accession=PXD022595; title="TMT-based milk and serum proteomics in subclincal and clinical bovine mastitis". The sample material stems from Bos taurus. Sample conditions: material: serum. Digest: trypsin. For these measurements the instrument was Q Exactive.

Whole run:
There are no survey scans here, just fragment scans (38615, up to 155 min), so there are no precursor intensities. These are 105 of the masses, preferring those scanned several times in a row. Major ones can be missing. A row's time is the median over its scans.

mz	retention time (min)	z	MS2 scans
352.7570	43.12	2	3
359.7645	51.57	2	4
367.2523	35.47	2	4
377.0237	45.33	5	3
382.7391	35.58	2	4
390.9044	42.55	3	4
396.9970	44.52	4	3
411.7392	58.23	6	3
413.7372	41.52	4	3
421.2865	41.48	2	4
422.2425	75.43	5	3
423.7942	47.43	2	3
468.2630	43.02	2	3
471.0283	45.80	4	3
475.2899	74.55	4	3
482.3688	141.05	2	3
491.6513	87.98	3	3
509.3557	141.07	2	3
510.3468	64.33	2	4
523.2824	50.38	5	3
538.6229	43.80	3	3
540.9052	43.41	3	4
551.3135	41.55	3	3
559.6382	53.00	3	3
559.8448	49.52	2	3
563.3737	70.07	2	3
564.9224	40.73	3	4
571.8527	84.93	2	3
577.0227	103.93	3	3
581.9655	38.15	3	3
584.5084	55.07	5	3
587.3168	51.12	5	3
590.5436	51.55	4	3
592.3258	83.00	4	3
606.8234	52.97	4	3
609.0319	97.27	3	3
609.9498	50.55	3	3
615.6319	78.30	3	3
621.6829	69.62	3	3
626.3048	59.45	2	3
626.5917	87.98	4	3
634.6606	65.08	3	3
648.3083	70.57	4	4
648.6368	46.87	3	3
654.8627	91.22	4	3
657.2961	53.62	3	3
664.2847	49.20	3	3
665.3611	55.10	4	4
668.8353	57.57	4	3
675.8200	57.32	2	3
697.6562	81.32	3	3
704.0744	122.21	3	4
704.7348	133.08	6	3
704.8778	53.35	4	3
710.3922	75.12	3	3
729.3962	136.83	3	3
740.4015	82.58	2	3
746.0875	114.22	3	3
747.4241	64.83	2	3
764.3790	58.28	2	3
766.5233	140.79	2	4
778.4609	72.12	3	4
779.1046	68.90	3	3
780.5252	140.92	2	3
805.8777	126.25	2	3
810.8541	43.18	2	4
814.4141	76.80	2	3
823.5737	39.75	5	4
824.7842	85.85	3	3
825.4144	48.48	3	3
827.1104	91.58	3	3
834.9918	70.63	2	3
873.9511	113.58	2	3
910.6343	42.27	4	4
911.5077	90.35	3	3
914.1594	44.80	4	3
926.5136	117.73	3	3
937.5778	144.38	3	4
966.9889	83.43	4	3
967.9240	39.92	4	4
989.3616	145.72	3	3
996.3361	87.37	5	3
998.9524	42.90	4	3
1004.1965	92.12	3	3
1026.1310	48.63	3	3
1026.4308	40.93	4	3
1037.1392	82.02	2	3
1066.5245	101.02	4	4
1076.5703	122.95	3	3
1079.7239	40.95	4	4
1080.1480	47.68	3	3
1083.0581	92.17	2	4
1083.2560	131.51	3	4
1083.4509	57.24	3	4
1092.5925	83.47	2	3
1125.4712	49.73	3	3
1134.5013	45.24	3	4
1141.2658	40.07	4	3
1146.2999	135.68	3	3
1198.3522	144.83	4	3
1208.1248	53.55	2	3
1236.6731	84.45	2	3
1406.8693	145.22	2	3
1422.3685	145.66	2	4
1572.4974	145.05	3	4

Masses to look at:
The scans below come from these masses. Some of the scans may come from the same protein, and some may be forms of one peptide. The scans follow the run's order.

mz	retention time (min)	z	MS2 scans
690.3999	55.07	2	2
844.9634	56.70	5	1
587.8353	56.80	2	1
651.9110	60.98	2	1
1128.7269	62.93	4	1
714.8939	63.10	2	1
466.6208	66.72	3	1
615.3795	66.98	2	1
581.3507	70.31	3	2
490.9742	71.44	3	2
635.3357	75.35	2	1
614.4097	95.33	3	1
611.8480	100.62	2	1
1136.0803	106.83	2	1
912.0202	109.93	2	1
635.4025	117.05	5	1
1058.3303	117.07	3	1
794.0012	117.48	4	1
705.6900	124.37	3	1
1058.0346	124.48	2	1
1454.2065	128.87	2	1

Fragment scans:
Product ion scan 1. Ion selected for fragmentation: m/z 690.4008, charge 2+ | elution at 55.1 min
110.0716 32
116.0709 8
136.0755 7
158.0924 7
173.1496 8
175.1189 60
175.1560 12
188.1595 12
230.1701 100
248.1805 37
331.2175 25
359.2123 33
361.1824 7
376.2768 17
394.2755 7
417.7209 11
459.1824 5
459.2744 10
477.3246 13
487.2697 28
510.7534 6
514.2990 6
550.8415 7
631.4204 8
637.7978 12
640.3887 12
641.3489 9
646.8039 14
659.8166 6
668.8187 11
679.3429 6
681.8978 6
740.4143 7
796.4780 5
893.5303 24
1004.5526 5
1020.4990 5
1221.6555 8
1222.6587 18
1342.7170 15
Assignments: [(376.2768, "y(1)"), (477.3246, "y(2)"), (640.3887, "y(3)"), (796.4780, "y(5)"), (893.5303, "y(6)"), (359.2123, "b(1)"), (487.2697, "b(2)"), (641.3489, "b(4)"), (740.4143, "b(5)"), (331.2175, "a(1)"), (459.2744, "a(2)"), (136.0755, "Y immonium"), (230.1701, "cleaved tag")]
Interpretation: (tmt)-EQPGVYTK(tmt) (prob. 0.99)
Protein: Plasma kallikrein (KLKB1, Q2KJ63)

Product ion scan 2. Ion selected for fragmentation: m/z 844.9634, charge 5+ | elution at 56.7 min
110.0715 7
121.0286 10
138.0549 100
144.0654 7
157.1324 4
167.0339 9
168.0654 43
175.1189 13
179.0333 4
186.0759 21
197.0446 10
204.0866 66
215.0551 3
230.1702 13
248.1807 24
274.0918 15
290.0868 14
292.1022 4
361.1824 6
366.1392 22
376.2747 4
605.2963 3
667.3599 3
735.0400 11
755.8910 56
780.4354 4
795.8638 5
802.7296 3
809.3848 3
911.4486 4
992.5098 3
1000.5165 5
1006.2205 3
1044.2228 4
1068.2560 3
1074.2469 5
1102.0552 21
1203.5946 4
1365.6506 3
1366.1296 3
Assignments: -
Interpretation: none found

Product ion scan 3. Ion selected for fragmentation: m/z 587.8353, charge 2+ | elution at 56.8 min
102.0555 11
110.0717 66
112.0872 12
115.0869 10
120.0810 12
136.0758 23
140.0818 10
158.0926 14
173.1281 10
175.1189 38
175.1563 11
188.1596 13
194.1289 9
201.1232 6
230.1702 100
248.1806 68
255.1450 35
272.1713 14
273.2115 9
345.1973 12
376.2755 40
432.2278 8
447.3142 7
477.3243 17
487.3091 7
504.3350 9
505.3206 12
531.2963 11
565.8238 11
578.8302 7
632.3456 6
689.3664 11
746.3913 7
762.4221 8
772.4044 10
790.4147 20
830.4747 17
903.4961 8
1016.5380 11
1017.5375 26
Assignments: [(175.1189, "y(1)"), (272.1713, "y(2)"), (830.4747, "y(8)"), (345.1973, "b(1)"), (432.2278, "b(2)"), (531.2963, "b(3)"), (632.3456, "b(4)"), (689.3664, "b(5)"), (790.4147, "b(6)"), (903.4961, "b(7)"), (158.0926, "y(1)-NH3"), (255.1450, "y(2)-NH3"), (772.4044, "b(6)-H2O"), (762.4221, "a(6)"), (578.8302, "precursor-H2O(2+)"), (112.0872, "R-NH3 immonium"), (230.1702, "cleaved tag")]
Interpretation: (tmt)-DSVTGTLPR (prob. 0.99)
Protein: Plasma kallikrein (KLKB1, Q2KJ63)

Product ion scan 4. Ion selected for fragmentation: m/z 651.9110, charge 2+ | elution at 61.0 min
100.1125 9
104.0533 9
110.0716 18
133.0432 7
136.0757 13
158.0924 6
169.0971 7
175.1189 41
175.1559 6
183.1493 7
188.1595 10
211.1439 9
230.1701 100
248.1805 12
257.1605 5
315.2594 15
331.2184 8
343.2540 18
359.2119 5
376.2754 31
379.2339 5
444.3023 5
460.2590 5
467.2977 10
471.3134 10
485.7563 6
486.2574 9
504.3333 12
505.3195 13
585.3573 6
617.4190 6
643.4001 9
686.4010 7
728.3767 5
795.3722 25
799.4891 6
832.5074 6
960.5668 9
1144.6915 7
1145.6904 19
Assignments: [(376.2754, "y(1)"), (504.3333, "y(2)"), (617.4190, "y(3)"), (832.5074, "y(5)"), (960.5668, "y(6)"), (343.2540, "b(1)"), (471.3134, "b(2)"), (585.3573, "b(3)"), (686.4010, "b(4)"), (799.4891, "b(5)"), (315.2594, "a(1)"), (643.4001, "precursor-NH3(2+)"), (230.1701, "cleaved tag")]
Interpretation: (tmt)-IQNTLQK(tmt) (prob. 0.99)
Protein: Plasma kallikrein (KLKB1, Q2KJ63) (or a close relative)

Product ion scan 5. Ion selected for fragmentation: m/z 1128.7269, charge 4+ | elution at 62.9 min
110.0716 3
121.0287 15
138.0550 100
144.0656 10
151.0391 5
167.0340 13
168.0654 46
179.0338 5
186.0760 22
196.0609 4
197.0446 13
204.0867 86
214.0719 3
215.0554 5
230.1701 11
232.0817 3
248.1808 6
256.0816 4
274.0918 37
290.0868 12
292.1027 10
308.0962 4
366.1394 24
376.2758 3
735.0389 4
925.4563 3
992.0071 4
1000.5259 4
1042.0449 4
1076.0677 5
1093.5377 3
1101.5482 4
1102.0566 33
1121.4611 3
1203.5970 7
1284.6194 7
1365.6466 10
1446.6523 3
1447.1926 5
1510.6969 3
Assignments: [(376.2758, "y(1)"), (925.4563, "b(6)"), (1510.6969, "b(11)"), (138.0550, "HexNAc fragment"), (144.0656, "HexNAc fragment"), (168.0654, "HexNAc-2H2O"), (186.0760, "HexNAc-H2O"), (204.0867, "HexNAc"), (274.0918, "NeuAc-H2O"), (290.0868, "NeuGc-H2O"), (292.1027, "NeuAc"), (308.0962, "NeuGc"), (366.1394, "HexHexNAc"), (735.0389, "Y1(3+)"), (1000.5259, "Y0(2+)"), (1102.0566, "Y1(2+)"), (1203.5970, "Y2(2+)"), (1284.6194, "Y3(2+)"), (1365.6466, "Y4(2+)"), (1446.6523, "Y5(2+)"), (110.0716, "H immonium"), (230.1701, "cleaved tag")]
Interpretation: (tmt)-HTEQAEFHVSDN(HexNAc4Hex5NeuAc2NeuGc1)K(tmt) (prob. 0.90)
Protein: Serpin A3-1 (SERPINA3-1, Q9TTE1) (or a close relative)

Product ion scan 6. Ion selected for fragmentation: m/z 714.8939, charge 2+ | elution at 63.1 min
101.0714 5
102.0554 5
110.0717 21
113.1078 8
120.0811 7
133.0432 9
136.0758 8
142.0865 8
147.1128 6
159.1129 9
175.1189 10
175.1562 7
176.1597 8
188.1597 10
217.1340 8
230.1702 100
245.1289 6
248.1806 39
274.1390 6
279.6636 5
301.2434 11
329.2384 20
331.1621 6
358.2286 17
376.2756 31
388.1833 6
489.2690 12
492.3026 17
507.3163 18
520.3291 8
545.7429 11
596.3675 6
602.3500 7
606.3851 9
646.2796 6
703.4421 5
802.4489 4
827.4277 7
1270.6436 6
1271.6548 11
Assignments: [(376.2756, "y(1)"), (827.4277, "y(5)"), (358.2286, "b(1)"), (489.2690, "b(2)"), (602.3500, "b(3)"), (101.0714, "Q immonium"), (133.0432, "C(cam) immonium"), (136.0758, "Y immonium"), (230.1702, "cleaved tag")]
Interpretation: (tmt)-QMIC(cam)AGYK(tmt) (prob. 0.99)
Protein: Plasma kallikrein (KLKB1, Q2KJ63)

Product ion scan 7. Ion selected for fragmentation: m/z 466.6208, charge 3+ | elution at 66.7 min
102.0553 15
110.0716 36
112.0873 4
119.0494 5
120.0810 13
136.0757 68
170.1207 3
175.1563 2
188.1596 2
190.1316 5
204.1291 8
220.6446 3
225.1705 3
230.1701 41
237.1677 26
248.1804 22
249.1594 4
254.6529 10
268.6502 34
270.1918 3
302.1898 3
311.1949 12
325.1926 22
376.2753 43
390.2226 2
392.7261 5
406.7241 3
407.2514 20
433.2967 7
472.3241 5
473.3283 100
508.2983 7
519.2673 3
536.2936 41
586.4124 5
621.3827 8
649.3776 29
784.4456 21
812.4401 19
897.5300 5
Assignments: [(376.2753, "y(1)"), (473.3283, "y(2)"), (237.1677, "y(2)(2+)"), (586.4124, "y(3)"), (270.1918, "b(2)"), (407.2514, "b(3)"), (204.1291, "b(3)(2+)"), (536.2936, "b(4)"), (268.6502, "b(4)(2+)"), (649.3776, "b(5)"), (325.1926, "b(5)(2+)"), (812.4401, "b(6)"), (406.7241, "b(6)(2+)"), (390.2226, "b(3)-NH3"), (519.2673, "b(4)-NH3"), (508.2983, "a(4)"), (621.3827, "a(5)"), (784.4456, "a(6)"), (102.0553, "E immonium"), (110.0716, "H immonium"), (112.0873, "R-NH3 immonium"), (136.0757, "Y immonium"), (230.1701, "cleaved tag")]
Interpretation: RIHELYLPK(tmt) (prob. 0.99)
Protein: Serpin A3-1 (SERPINA3-1, Q9TTE1) (or a close relative)

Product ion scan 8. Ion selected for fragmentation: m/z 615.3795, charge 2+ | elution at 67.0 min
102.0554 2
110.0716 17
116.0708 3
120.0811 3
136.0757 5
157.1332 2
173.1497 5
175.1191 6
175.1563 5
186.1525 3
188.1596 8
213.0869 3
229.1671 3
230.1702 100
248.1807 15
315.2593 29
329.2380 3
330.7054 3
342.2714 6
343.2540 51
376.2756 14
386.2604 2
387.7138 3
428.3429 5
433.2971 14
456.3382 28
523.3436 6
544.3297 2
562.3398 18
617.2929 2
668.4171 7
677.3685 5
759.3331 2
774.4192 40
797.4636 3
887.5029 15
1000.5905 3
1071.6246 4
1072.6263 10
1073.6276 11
Assignments: [(376.2756, "y(1)"), (433.2971, "y(2)"), (562.3398, "y(3)"), (677.3685, "y(4)"), (774.4192, "y(5)"), (387.7138, "y(5)(2+)"), (887.5029, "y(6)"), (343.2540, "b(1)"), (456.3382, "b(2)"), (668.4171, "b(4)"), (797.4636, "b(5)"), (544.3297, "y(3)-H2O"), (315.2593, "a(1)"), (428.3429, "a(2)"), (213.0869, "int(PD)"), (102.0554, "E immonium"), (230.1702, "cleaved tag")]
Interpretation: (tmt)-ILPDEGK(tmt) (prob. 0.99)
Protein: Serpin A3-1 (SERPINA3-1, Q9TTE1) (or a close relative)

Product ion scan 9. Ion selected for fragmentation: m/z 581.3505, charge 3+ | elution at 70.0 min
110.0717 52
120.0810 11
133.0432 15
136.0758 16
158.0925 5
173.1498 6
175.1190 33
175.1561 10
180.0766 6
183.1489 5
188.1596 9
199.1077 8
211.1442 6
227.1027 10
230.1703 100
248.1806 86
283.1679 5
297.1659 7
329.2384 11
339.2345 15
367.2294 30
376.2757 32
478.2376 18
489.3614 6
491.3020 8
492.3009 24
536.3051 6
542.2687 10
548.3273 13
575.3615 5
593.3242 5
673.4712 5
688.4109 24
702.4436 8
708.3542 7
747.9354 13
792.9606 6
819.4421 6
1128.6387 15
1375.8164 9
Assignments: [(376.2757, "y(1)"), (489.3614, "y(2)"), (673.4712, "y(4)"), (478.2376, "b(7)(2+)"), (110.0717, "H immonium"), (230.1703, "cleaved tag")]
Interpretation: (tmt)-ISEGSHDIALIK(tmt) isolated at M+1 (prob. 0.60)
Protein: Plasma kallikrein (KLKB1, Q2KJ63), if the peptide is right

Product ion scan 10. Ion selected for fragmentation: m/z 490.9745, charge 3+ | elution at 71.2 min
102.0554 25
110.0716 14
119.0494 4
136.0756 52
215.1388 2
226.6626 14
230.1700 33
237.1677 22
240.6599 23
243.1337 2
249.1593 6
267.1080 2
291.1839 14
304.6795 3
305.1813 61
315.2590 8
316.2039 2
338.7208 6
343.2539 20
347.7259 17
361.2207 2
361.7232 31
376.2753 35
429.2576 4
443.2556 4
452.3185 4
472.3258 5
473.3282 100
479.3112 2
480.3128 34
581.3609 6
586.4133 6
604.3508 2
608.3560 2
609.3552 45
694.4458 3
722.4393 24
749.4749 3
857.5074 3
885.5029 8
Compared with scan 7, the neutral mass is about 73.06 Da heavier. Recurring here: that scan's y(1), y(2), y(2)(2+) and y(3). Moved by the same mass, divided by the ion's charge: that scan's b(2) to 343.2539 (b(1) here), b(3) to 480.3128 (b(2) here), b(3)(2+) to 240.6599 (b(2)(2+) here), b(4) to 609.3552 (b(3) here), b(4)(2+) to 305.1813 (b(3)(2+) here).
Assignments: [(376.2753, "y(1)"), (473.3282, "y(2)"), (237.1677, "y(2)(2+)"), (586.4133, "y(3)"), (749.4749, "y(4)"), (343.2539, "b(1)"), (480.3128, "b(2)"), (240.6599, "b(2)(2+)"), (609.3552, "b(3)"), (305.1813, "b(3)(2+)"), (722.4393, "b(4)"), (361.7232, "b(4)(2+)"), (885.5029, "b(5)"), (443.2556, "b(5)(2+)"), (315.2590, "a(1)"), (452.3185, "a(2)"), (581.3609, "a(3)"), (694.4458, "a(4)"), (857.5074, "a(5)"), (215.1388, "int(EL-CO)"), (243.1337, "int(EL)"), (267.1080, "int(HE)"), (102.0554, "E immonium"), (110.0716, "H immonium"), (136.0756, "Y immonium"), (230.1700, "cleaved tag")]
Interpretation: (tmt)-IHELYLPK(tmt) (prob. 0.99)
Protein: Serpin A3-1 (SERPINA3-1, Q9TTE1) (or a close relative)

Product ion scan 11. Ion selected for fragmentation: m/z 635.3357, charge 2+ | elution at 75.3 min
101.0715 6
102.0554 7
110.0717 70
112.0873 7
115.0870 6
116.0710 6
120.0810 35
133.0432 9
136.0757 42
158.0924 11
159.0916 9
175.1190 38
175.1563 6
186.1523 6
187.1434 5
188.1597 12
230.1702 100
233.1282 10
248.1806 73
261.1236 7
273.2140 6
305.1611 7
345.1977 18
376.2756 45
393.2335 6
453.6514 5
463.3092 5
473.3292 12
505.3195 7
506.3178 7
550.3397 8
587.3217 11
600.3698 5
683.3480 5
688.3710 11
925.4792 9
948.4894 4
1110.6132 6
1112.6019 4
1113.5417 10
Assignments: [(175.1190, "y(1)"), (683.3480, "y(5)"), (925.4792, "y(7)"), (345.1977, "b(1)"), (587.3217, "b(3)"), (688.3710, "b(4)"), (948.4894, "b(6)"), (158.0924, "y(1)-NH3"), (305.1611, "y(2)-NH3"), (102.0554, "E immonium"), (112.0873, "R-NH3 immonium"), (120.0810, "F immonium"), (136.0757, "Y immonium"), (230.1702, "cleaved tag")]
Interpretation: (tmt)-DLETPYFR (prob. 0.98)
Protein: Serpin A3-1 (SERPINA3-1, Q9TTE1) (or a close relative)

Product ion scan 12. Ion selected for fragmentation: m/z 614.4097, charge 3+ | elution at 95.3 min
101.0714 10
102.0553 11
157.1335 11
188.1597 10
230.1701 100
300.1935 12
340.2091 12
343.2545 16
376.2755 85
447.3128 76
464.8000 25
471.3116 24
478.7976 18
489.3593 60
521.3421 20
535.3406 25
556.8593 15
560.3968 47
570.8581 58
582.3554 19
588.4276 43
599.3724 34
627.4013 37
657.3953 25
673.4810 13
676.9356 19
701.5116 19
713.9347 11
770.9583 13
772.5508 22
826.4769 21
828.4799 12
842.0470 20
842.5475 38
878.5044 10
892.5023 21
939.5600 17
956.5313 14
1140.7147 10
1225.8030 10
Assignments: [(376.2755, "y(1)"), (489.3593, "y(2)"), (588.4276, "y(3)"), (701.5116, "y(4)"), (772.5508, "y(5)"), (300.1935, "b(3)(2+)"), (478.7976, "b(6)(2+)"), (535.3406, "b(7)(2+)"), (1140.7147, "b(8)"), (570.8581, "b(8)(2+)"), (627.4013, "b(9)(2+)"), (676.9356, "b(10)(2+)"), (1225.8030, "y(9)-NH3"), (582.3554, "b(3)-NH3"), (340.2091, "b(4)-NH3(2+)"), (826.4769, "b(5)-NH3"), (939.5600, "b(6)-NH3"), (230.1701, "cleaved tag")]
Interpretation: (tmt)-VNRPFLIAIVLK(tmt) (prob. 0.99)
Protein: Serpin A3-1 (SERPINA3-1, Q9TTE1)
Probably co-isolated: (tmt)-LQQLEDK(tmt)LNNELLAK(tmt), charge 4, m/z 614.87; its peaks: y(2) 447.3128, b(2) 471.3116, y(3) 560.3968, b(3) 599.3724, y(4) 673.4810, b(6) 956.5313

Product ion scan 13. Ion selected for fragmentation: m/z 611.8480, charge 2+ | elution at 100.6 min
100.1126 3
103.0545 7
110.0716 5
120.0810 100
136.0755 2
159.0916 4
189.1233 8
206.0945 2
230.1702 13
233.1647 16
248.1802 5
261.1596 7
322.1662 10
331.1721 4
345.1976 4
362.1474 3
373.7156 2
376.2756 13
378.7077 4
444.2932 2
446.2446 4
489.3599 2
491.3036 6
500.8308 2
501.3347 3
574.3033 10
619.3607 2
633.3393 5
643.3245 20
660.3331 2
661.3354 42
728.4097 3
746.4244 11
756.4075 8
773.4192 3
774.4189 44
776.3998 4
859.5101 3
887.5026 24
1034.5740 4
Assignments: [(189.1233, "y(2)"), (345.1976, "b(1)"), (446.2446, "b(2)"), (574.3033, "b(3)"), (661.3354, "b(4)"), (774.4189, "b(5)"), (887.5026, "b(6)"), (1034.5740, "b(7)"), (643.3245, "b(4)-H2O"), (756.4075, "b(5)-H2O"), (633.3393, "a(4)"), (746.4244, "a(5)"), (859.5101, "a(6)"), (233.1647, "int(IF-CO)"), (261.1596, "int(IF)"), (120.0810, "F immonium"), (230.1702, "cleaved tag")]
Interpretation: (tmt)-DTQSIIFLG (prob. 0.99)
Protein: Serpin A3-1 (SERPINA3-1, Q9TTE1) (or a close relative)

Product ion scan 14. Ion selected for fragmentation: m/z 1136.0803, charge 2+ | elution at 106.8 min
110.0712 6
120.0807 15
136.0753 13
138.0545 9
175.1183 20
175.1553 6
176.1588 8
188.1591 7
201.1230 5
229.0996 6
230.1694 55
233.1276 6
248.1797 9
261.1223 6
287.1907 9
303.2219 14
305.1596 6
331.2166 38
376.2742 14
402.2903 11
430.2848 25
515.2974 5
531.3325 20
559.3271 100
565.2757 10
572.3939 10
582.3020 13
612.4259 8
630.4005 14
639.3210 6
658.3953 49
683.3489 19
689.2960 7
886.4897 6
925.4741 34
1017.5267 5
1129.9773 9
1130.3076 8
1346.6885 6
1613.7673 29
Compared with scan 11, this peptide measures about 1001.49 Da heavier. Recurring here: that scan's y(1), y(5) and y(7). Moved by the same mass: scan 11's b(1) to 1346.6885 (b(10) here).
Assignments: [(175.1183, "y(1)"), (582.3020, "y(4)"), (683.3489, "y(5)"), (925.4741, "y(7)"), (1613.7673, "y(13)"), (331.2166, "b(1)"), (430.2848, "b(2)"), (559.3271, "b(3)"), (658.3953, "b(4)"), (886.4897, "b(6)"), (1017.5267, "b(7)"), (1346.6885, "b(10)"), (305.1596, "y(2)-NH3"), (565.2757, "y(4)-NH3"), (303.2219, "a(1)"), (402.2903, "a(2)"), (531.3325, "a(3)"), (630.4005, "a(4)"), (229.0996, "int(PM)"), (233.1276, "int(PY-CO)"), (261.1223, "int(PY)"), (689.2960, "int(PMMTLD)"), (120.0807, "F immonium"), (136.0753, "Y immonium"), (230.1694, "cleaved tag")]
Interpretation: (tmt)-TVEVPMMTLDLETPYFR (prob. 0.99)
Protein: Serpin A3-1 (SERPINA3-1, Q9TTE1) (or a close relative)

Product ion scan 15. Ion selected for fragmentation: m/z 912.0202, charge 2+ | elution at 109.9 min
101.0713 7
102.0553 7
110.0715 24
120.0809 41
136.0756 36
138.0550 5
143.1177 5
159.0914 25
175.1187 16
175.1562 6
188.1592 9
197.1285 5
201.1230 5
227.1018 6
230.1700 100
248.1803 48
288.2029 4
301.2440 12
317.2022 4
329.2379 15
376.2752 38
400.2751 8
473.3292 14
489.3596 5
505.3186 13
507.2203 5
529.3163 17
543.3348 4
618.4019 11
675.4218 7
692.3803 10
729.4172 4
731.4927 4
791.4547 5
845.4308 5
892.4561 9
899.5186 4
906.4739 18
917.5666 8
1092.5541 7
Assignments: [(376.2752, "y(1)"), (505.3186, "y(2)"), (618.4019, "y(3)"), (917.5666, "y(5)"), (329.2379, "b(1)"), (400.2751, "b(2)"), (529.3163, "b(3)"), (692.3803, "b(4)"), (791.4547, "b(5)"), (906.4739, "b(6)"), (1092.5541, "b(7)"), (301.2440, "a(1)"), (102.0553, "E immonium"), (136.0756, "Y immonium"), (159.0914, "W immonium"), (230.1700, "cleaved tag")]
Interpretation: (tmt)-VAEYVDWILEK(tmt) (prob. 0.99)
Protein: Plasma kallikrein (KLKB1, Q2KJ63)

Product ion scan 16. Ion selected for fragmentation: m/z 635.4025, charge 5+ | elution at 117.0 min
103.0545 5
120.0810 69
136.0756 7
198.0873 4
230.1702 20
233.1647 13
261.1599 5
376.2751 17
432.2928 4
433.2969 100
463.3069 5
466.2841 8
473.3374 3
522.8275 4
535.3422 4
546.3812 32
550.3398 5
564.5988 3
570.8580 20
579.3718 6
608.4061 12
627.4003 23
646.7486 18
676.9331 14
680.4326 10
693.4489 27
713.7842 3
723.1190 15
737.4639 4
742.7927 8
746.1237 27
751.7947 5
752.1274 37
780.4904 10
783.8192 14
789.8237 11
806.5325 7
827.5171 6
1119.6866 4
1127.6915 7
Against scan 12, the neutral mass is about 1331.77 Da heavier. The peaks in common include scan 12's b(7)(2+), b(8)(2+), b(9)(2+), b(10)(2+) and y(1).
Assignments: [(376.2751, "y(1)"), (433.2969, "y(2)"), (546.3812, "y(3)"), (693.4489, "y(4)"), (806.5325, "y(5)"), (535.3422, "b(7)(2+)"), (570.8580, "b(8)(2+)"), (627.4003, "b(9)(2+)"), (676.9331, "b(10)(2+)"), (608.4061, "b(12)(3+)"), (646.7486, "b(13)(3+)"), (680.4326, "b(14)(3+)"), (723.1190, "b(15)(3+)"), (1127.6915, "b(16)(2+)"), (752.1274, "b(16)(3+)"), (789.8237, "b(17)(3+)"), (827.5171, "b(18)(3+)"), (233.1647, "int(FL-CO)"), (261.1599, "int(FL)"), (120.0810, "F immonium"), (230.1702, "cleaved tag")]
Interpretation: (tmt)-VNRPFLIAIVLK(tmt)DTQSIIFLGK(tmt) (prob. 0.99)
Protein: Serpin A3-1 (SERPINA3-1, Q9TTE1)

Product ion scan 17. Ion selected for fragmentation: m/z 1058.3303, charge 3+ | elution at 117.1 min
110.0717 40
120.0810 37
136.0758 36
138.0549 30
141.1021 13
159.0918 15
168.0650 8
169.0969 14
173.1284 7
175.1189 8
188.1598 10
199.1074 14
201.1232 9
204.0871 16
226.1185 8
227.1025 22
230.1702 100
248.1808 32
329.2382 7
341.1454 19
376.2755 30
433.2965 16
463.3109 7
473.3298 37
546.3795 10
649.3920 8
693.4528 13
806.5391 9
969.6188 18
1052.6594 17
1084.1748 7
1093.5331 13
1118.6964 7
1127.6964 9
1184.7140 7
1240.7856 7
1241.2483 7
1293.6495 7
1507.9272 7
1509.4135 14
The same neutral mass as scan 16, in a different charge state and at about the same time. Recurring here: that scan's b(16)(2+), y(1), y(2), y(3), y(4) and y(5).
Assignments: [(376.2755, "y(1)"), (433.2965, "y(2)"), (546.3795, "y(3)"), (693.4528, "y(4)"), (806.5391, "y(5)"), (1052.6594, "y(15)(2+)"), (329.2382, "b(1)"), (969.6188, "b(13)(2+)"), (1084.1748, "b(15)(2+)"), (1127.6964, "b(16)(2+)"), (1240.7856, "b(18)(2+)"), (1118.6964, "b(16)-H2O(2+)"), (120.0810, "F immonium"), (230.1702, "cleaved tag")]
Interpretation: (tmt)-VNRPFLIAIVLK(tmt)DTQSIIFLGK(tmt) (prob. 0.90)
Protein: Serpin A3-1 (SERPINA3-1, Q9TTE1)

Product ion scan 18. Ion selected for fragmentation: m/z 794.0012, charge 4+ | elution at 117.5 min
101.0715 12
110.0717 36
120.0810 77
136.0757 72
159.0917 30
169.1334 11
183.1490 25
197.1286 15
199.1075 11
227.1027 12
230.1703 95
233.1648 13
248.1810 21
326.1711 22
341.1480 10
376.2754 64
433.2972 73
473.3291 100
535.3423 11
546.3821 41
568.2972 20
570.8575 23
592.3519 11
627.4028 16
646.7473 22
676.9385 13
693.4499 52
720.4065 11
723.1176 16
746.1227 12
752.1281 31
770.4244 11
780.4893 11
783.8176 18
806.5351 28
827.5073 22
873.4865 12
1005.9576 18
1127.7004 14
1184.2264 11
Same neutral mass as scan 16, at another charge and at about the same time. Shared peaks include scan 16's b(13)(3+), b(15)(3+), b(16)(3+), y(1), y(2), y(3), y(4) and y(5).
Assignments: [(376.2754, "y(1)"), (433.2972, "y(2)"), (546.3821, "y(3)"), (693.4499, "y(4)"), (806.5351, "y(5)"), (535.3423, "b(7)(2+)"), (570.8575, "b(8)(2+)"), (627.4028, "b(9)(2+)"), (676.9385, "b(10)(2+)"), (646.7473, "b(13)(3+)"), (723.1176, "b(15)(3+)"), (752.1281, "b(16)(3+)"), (1184.2264, "b(17)(2+)"), (101.0715, "Q immonium"), (120.0810, "F immonium"), (230.1703, "cleaved tag")]
Interpretation: (tmt)-VNRPFLIAIVLK(tmt)DTQSIIFLGK(tmt) (prob. 0.99)
Protein: Serpin A3-1 (SERPINA3-1, Q9TTE1)

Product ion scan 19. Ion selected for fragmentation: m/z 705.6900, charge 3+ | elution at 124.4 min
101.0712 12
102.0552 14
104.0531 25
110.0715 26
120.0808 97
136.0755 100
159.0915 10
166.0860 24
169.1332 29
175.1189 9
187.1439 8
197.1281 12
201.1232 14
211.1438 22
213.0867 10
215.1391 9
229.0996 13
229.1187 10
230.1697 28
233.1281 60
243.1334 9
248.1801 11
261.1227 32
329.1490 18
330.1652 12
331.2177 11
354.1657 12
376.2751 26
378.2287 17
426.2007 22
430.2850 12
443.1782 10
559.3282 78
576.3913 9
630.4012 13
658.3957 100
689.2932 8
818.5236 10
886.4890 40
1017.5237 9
Relative to scan 14, the neutral mass is about 156.10 Da lighter. Recurring here: that scan's b(1), b(2), b(3), b(4), b(6) and b(7). Shifted by that mass: that scan's y(4) to 426.2007 (y(3) here).
Assignments: [(166.0860, "y(1)"), (329.1490, "y(2)"), (426.2007, "y(3)"), (331.2177, "b(1)"), (430.2850, "b(2)"), (559.3282, "b(3)"), (658.3957, "b(4)"), (886.4890, "b(6)"), (1017.5237, "b(7)"), (630.4012, "a(4)"), (169.1332, "int(VP-CO)"), (187.1439, "int(TL-CO)"), (197.1281, "int(VP)"), (201.1232, "int(VE-CO)"), (215.1391, "int(TL)"), (229.0996, "int(PM)"), (229.1187, "int(VE)"), (233.1281, "int(PY-CO)"), (243.1334, "int(LE)"), (261.1227, "int(PY)"), (330.1652, "int(TLD)"), (102.0552, "E immonium"), (104.0531, "M immonium"), (120.0808, "F immonium"), (136.0755, "Y immonium"), (230.1697, "cleaved tag")]
Interpretation: (tmt)-TVEVPMMTLDLETPYF (prob. 0.99)
Protein: Serpin A3-1 (SERPINA3-1, Q9TTE1) (or a close relative)

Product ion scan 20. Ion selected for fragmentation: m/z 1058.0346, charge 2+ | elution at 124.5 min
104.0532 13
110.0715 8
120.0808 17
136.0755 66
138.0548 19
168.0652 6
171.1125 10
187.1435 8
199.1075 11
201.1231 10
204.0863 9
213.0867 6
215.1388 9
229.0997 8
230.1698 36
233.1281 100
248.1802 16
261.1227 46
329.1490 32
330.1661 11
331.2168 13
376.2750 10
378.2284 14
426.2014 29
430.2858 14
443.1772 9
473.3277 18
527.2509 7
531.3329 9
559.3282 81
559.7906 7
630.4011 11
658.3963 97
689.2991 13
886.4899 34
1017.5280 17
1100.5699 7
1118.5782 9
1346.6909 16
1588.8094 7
The same neutral mass as scan 19, at another charge and at about the same time. Shared peaks include scan 19's b(1), b(2), b(3), b(4), b(6), b(7), y(2) and y(3).
Assignments: [(329.1490, "y(2)"), (426.2014, "y(3)"), (527.2509, "y(4)"), (331.2168, "b(1)"), (430.2858, "b(2)"), (559.3282, "b(3)"), (658.3963, "b(4)"), (886.4899, "b(6)"), (1017.5280, "b(7)"), (1118.5782, "b(8)"), (1346.6909, "b(10)"), (1588.8094, "b(12)"), (1100.5699, "b(8)-H2O"), (531.3329, "a(3)"), (630.4011, "a(4)"), (171.1125, "int(TP-CO)"), (187.1435, "int(TL-CO)"), (199.1075, "int(TP)"), (215.1388, "int(TL)"), (229.0997, "int(PM)"), (233.1281, "int(PY-CO)"), (261.1227, "int(PY)"), (330.1661, "int(TLD)"), (689.2991, "int(PMMTLD)"), (104.0532, "M immonium"), (120.0808, "F immonium"), (136.0755, "Y immonium"), (230.1698, "cleaved tag")]
Interpretation: (tmt)-TVEVPMMTLDLETPYF (prob. 0.99)
Protein: Serpin A3-1 (SERPINA3-1, Q9TTE1) (or a close relative)

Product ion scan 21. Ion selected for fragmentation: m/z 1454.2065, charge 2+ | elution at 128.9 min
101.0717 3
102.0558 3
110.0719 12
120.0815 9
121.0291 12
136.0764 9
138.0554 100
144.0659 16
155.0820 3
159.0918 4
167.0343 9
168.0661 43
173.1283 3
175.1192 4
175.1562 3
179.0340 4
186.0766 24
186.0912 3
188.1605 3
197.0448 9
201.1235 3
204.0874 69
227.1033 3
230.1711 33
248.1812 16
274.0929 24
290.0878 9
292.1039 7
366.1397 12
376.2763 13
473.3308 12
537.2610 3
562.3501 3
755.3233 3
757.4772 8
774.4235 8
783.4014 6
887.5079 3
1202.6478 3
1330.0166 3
Assignments: -
Interpretation: no peptide assigned

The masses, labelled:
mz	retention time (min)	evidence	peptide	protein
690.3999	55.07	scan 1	(tmt)-EQPGVYTK(tmt)	KLKB1
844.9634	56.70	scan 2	not assigned	-
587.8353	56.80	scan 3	(tmt)-DSVTGTLPR	KLKB1
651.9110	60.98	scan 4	(tmt)-IQNTLQK(tmt)	KLKB1 (or a close relative)
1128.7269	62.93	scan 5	(tmt)-HTEQAEFHVSDN(HexNAc4Hex5NeuAc2NeuGc1)K(tmt)	SERPINA3-1 (or a close relative)
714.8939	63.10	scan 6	(tmt)-QMIC(cam)AGYK(tmt)	KLKB1
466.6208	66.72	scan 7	RIHELYLPK(tmt)	SERPINA3-1 (or a close relative)
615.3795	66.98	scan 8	(tmt)-ILPDEGK(tmt)	SERPINA3-1 (or a close relative)
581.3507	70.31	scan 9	(tmt)-ISEGSHDIALIK(tmt) isolated at M+1 (uncertain)	KLKB1, if the peptide is right
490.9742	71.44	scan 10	(tmt)-IHELYLPK(tmt)	SERPINA3-1 (or a close relative)
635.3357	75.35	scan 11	(tmt)-DLETPYFR	SERPINA3-1 (or a close relative)
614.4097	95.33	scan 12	(tmt)-VNRPFLIAIVLK(tmt)	SERPINA3-1
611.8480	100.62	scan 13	(tmt)-DTQSIIFLG	SERPINA3-1 (or a close relative)
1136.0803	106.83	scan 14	(tmt)-TVEVPMMTLDLETPYFR	SERPINA3-1 (or a close relative)
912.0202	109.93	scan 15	(tmt)-VAEYVDWILEK(tmt)	KLKB1
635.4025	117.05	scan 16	(tmt)-VNRPFLIAIVLK(tmt)DTQSIIFLGK(tmt)	SERPINA3-1
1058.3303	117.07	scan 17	(tmt)-VNRPFLIAIVLK(tmt)DTQSIIFLGK(tmt)	SERPINA3-1
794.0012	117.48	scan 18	(tmt)-VNRPFLIAIVLK(tmt)DTQSIIFLGK(tmt)	SERPINA3-1
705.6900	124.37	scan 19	(tmt)-TVEVPMMTLDLETPYF	SERPINA3-1 (or a close relative)
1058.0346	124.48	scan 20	(tmt)-TVEVPMMTLDLETPYF	SERPINA3-1 (or a close relative)
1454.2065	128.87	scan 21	not assigned	-

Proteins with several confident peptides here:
- Scans 1, 3, 4, 6 and 15: 5 peptides of Plasma kallikrein (KLKB1, Q2KJ63). These scans cover residues 81-89, 532-538, 561-568 and 607-625 of its 636 residues. 1 of the peptides could also come from a close relative. Scan 9 may belong here too.
- Scans 5, 7, 8, 10, 11, 12, 13, 14, 16, 17, 18, 19 and 20: 10 peptides of Serpin A3-1 (SERPINA3-1, Q9TTE1). These scans cover residues 219-248, 270-276, 300-308 and 383-404 of its 411 residues. 8 of the peptides could also come from a close relative.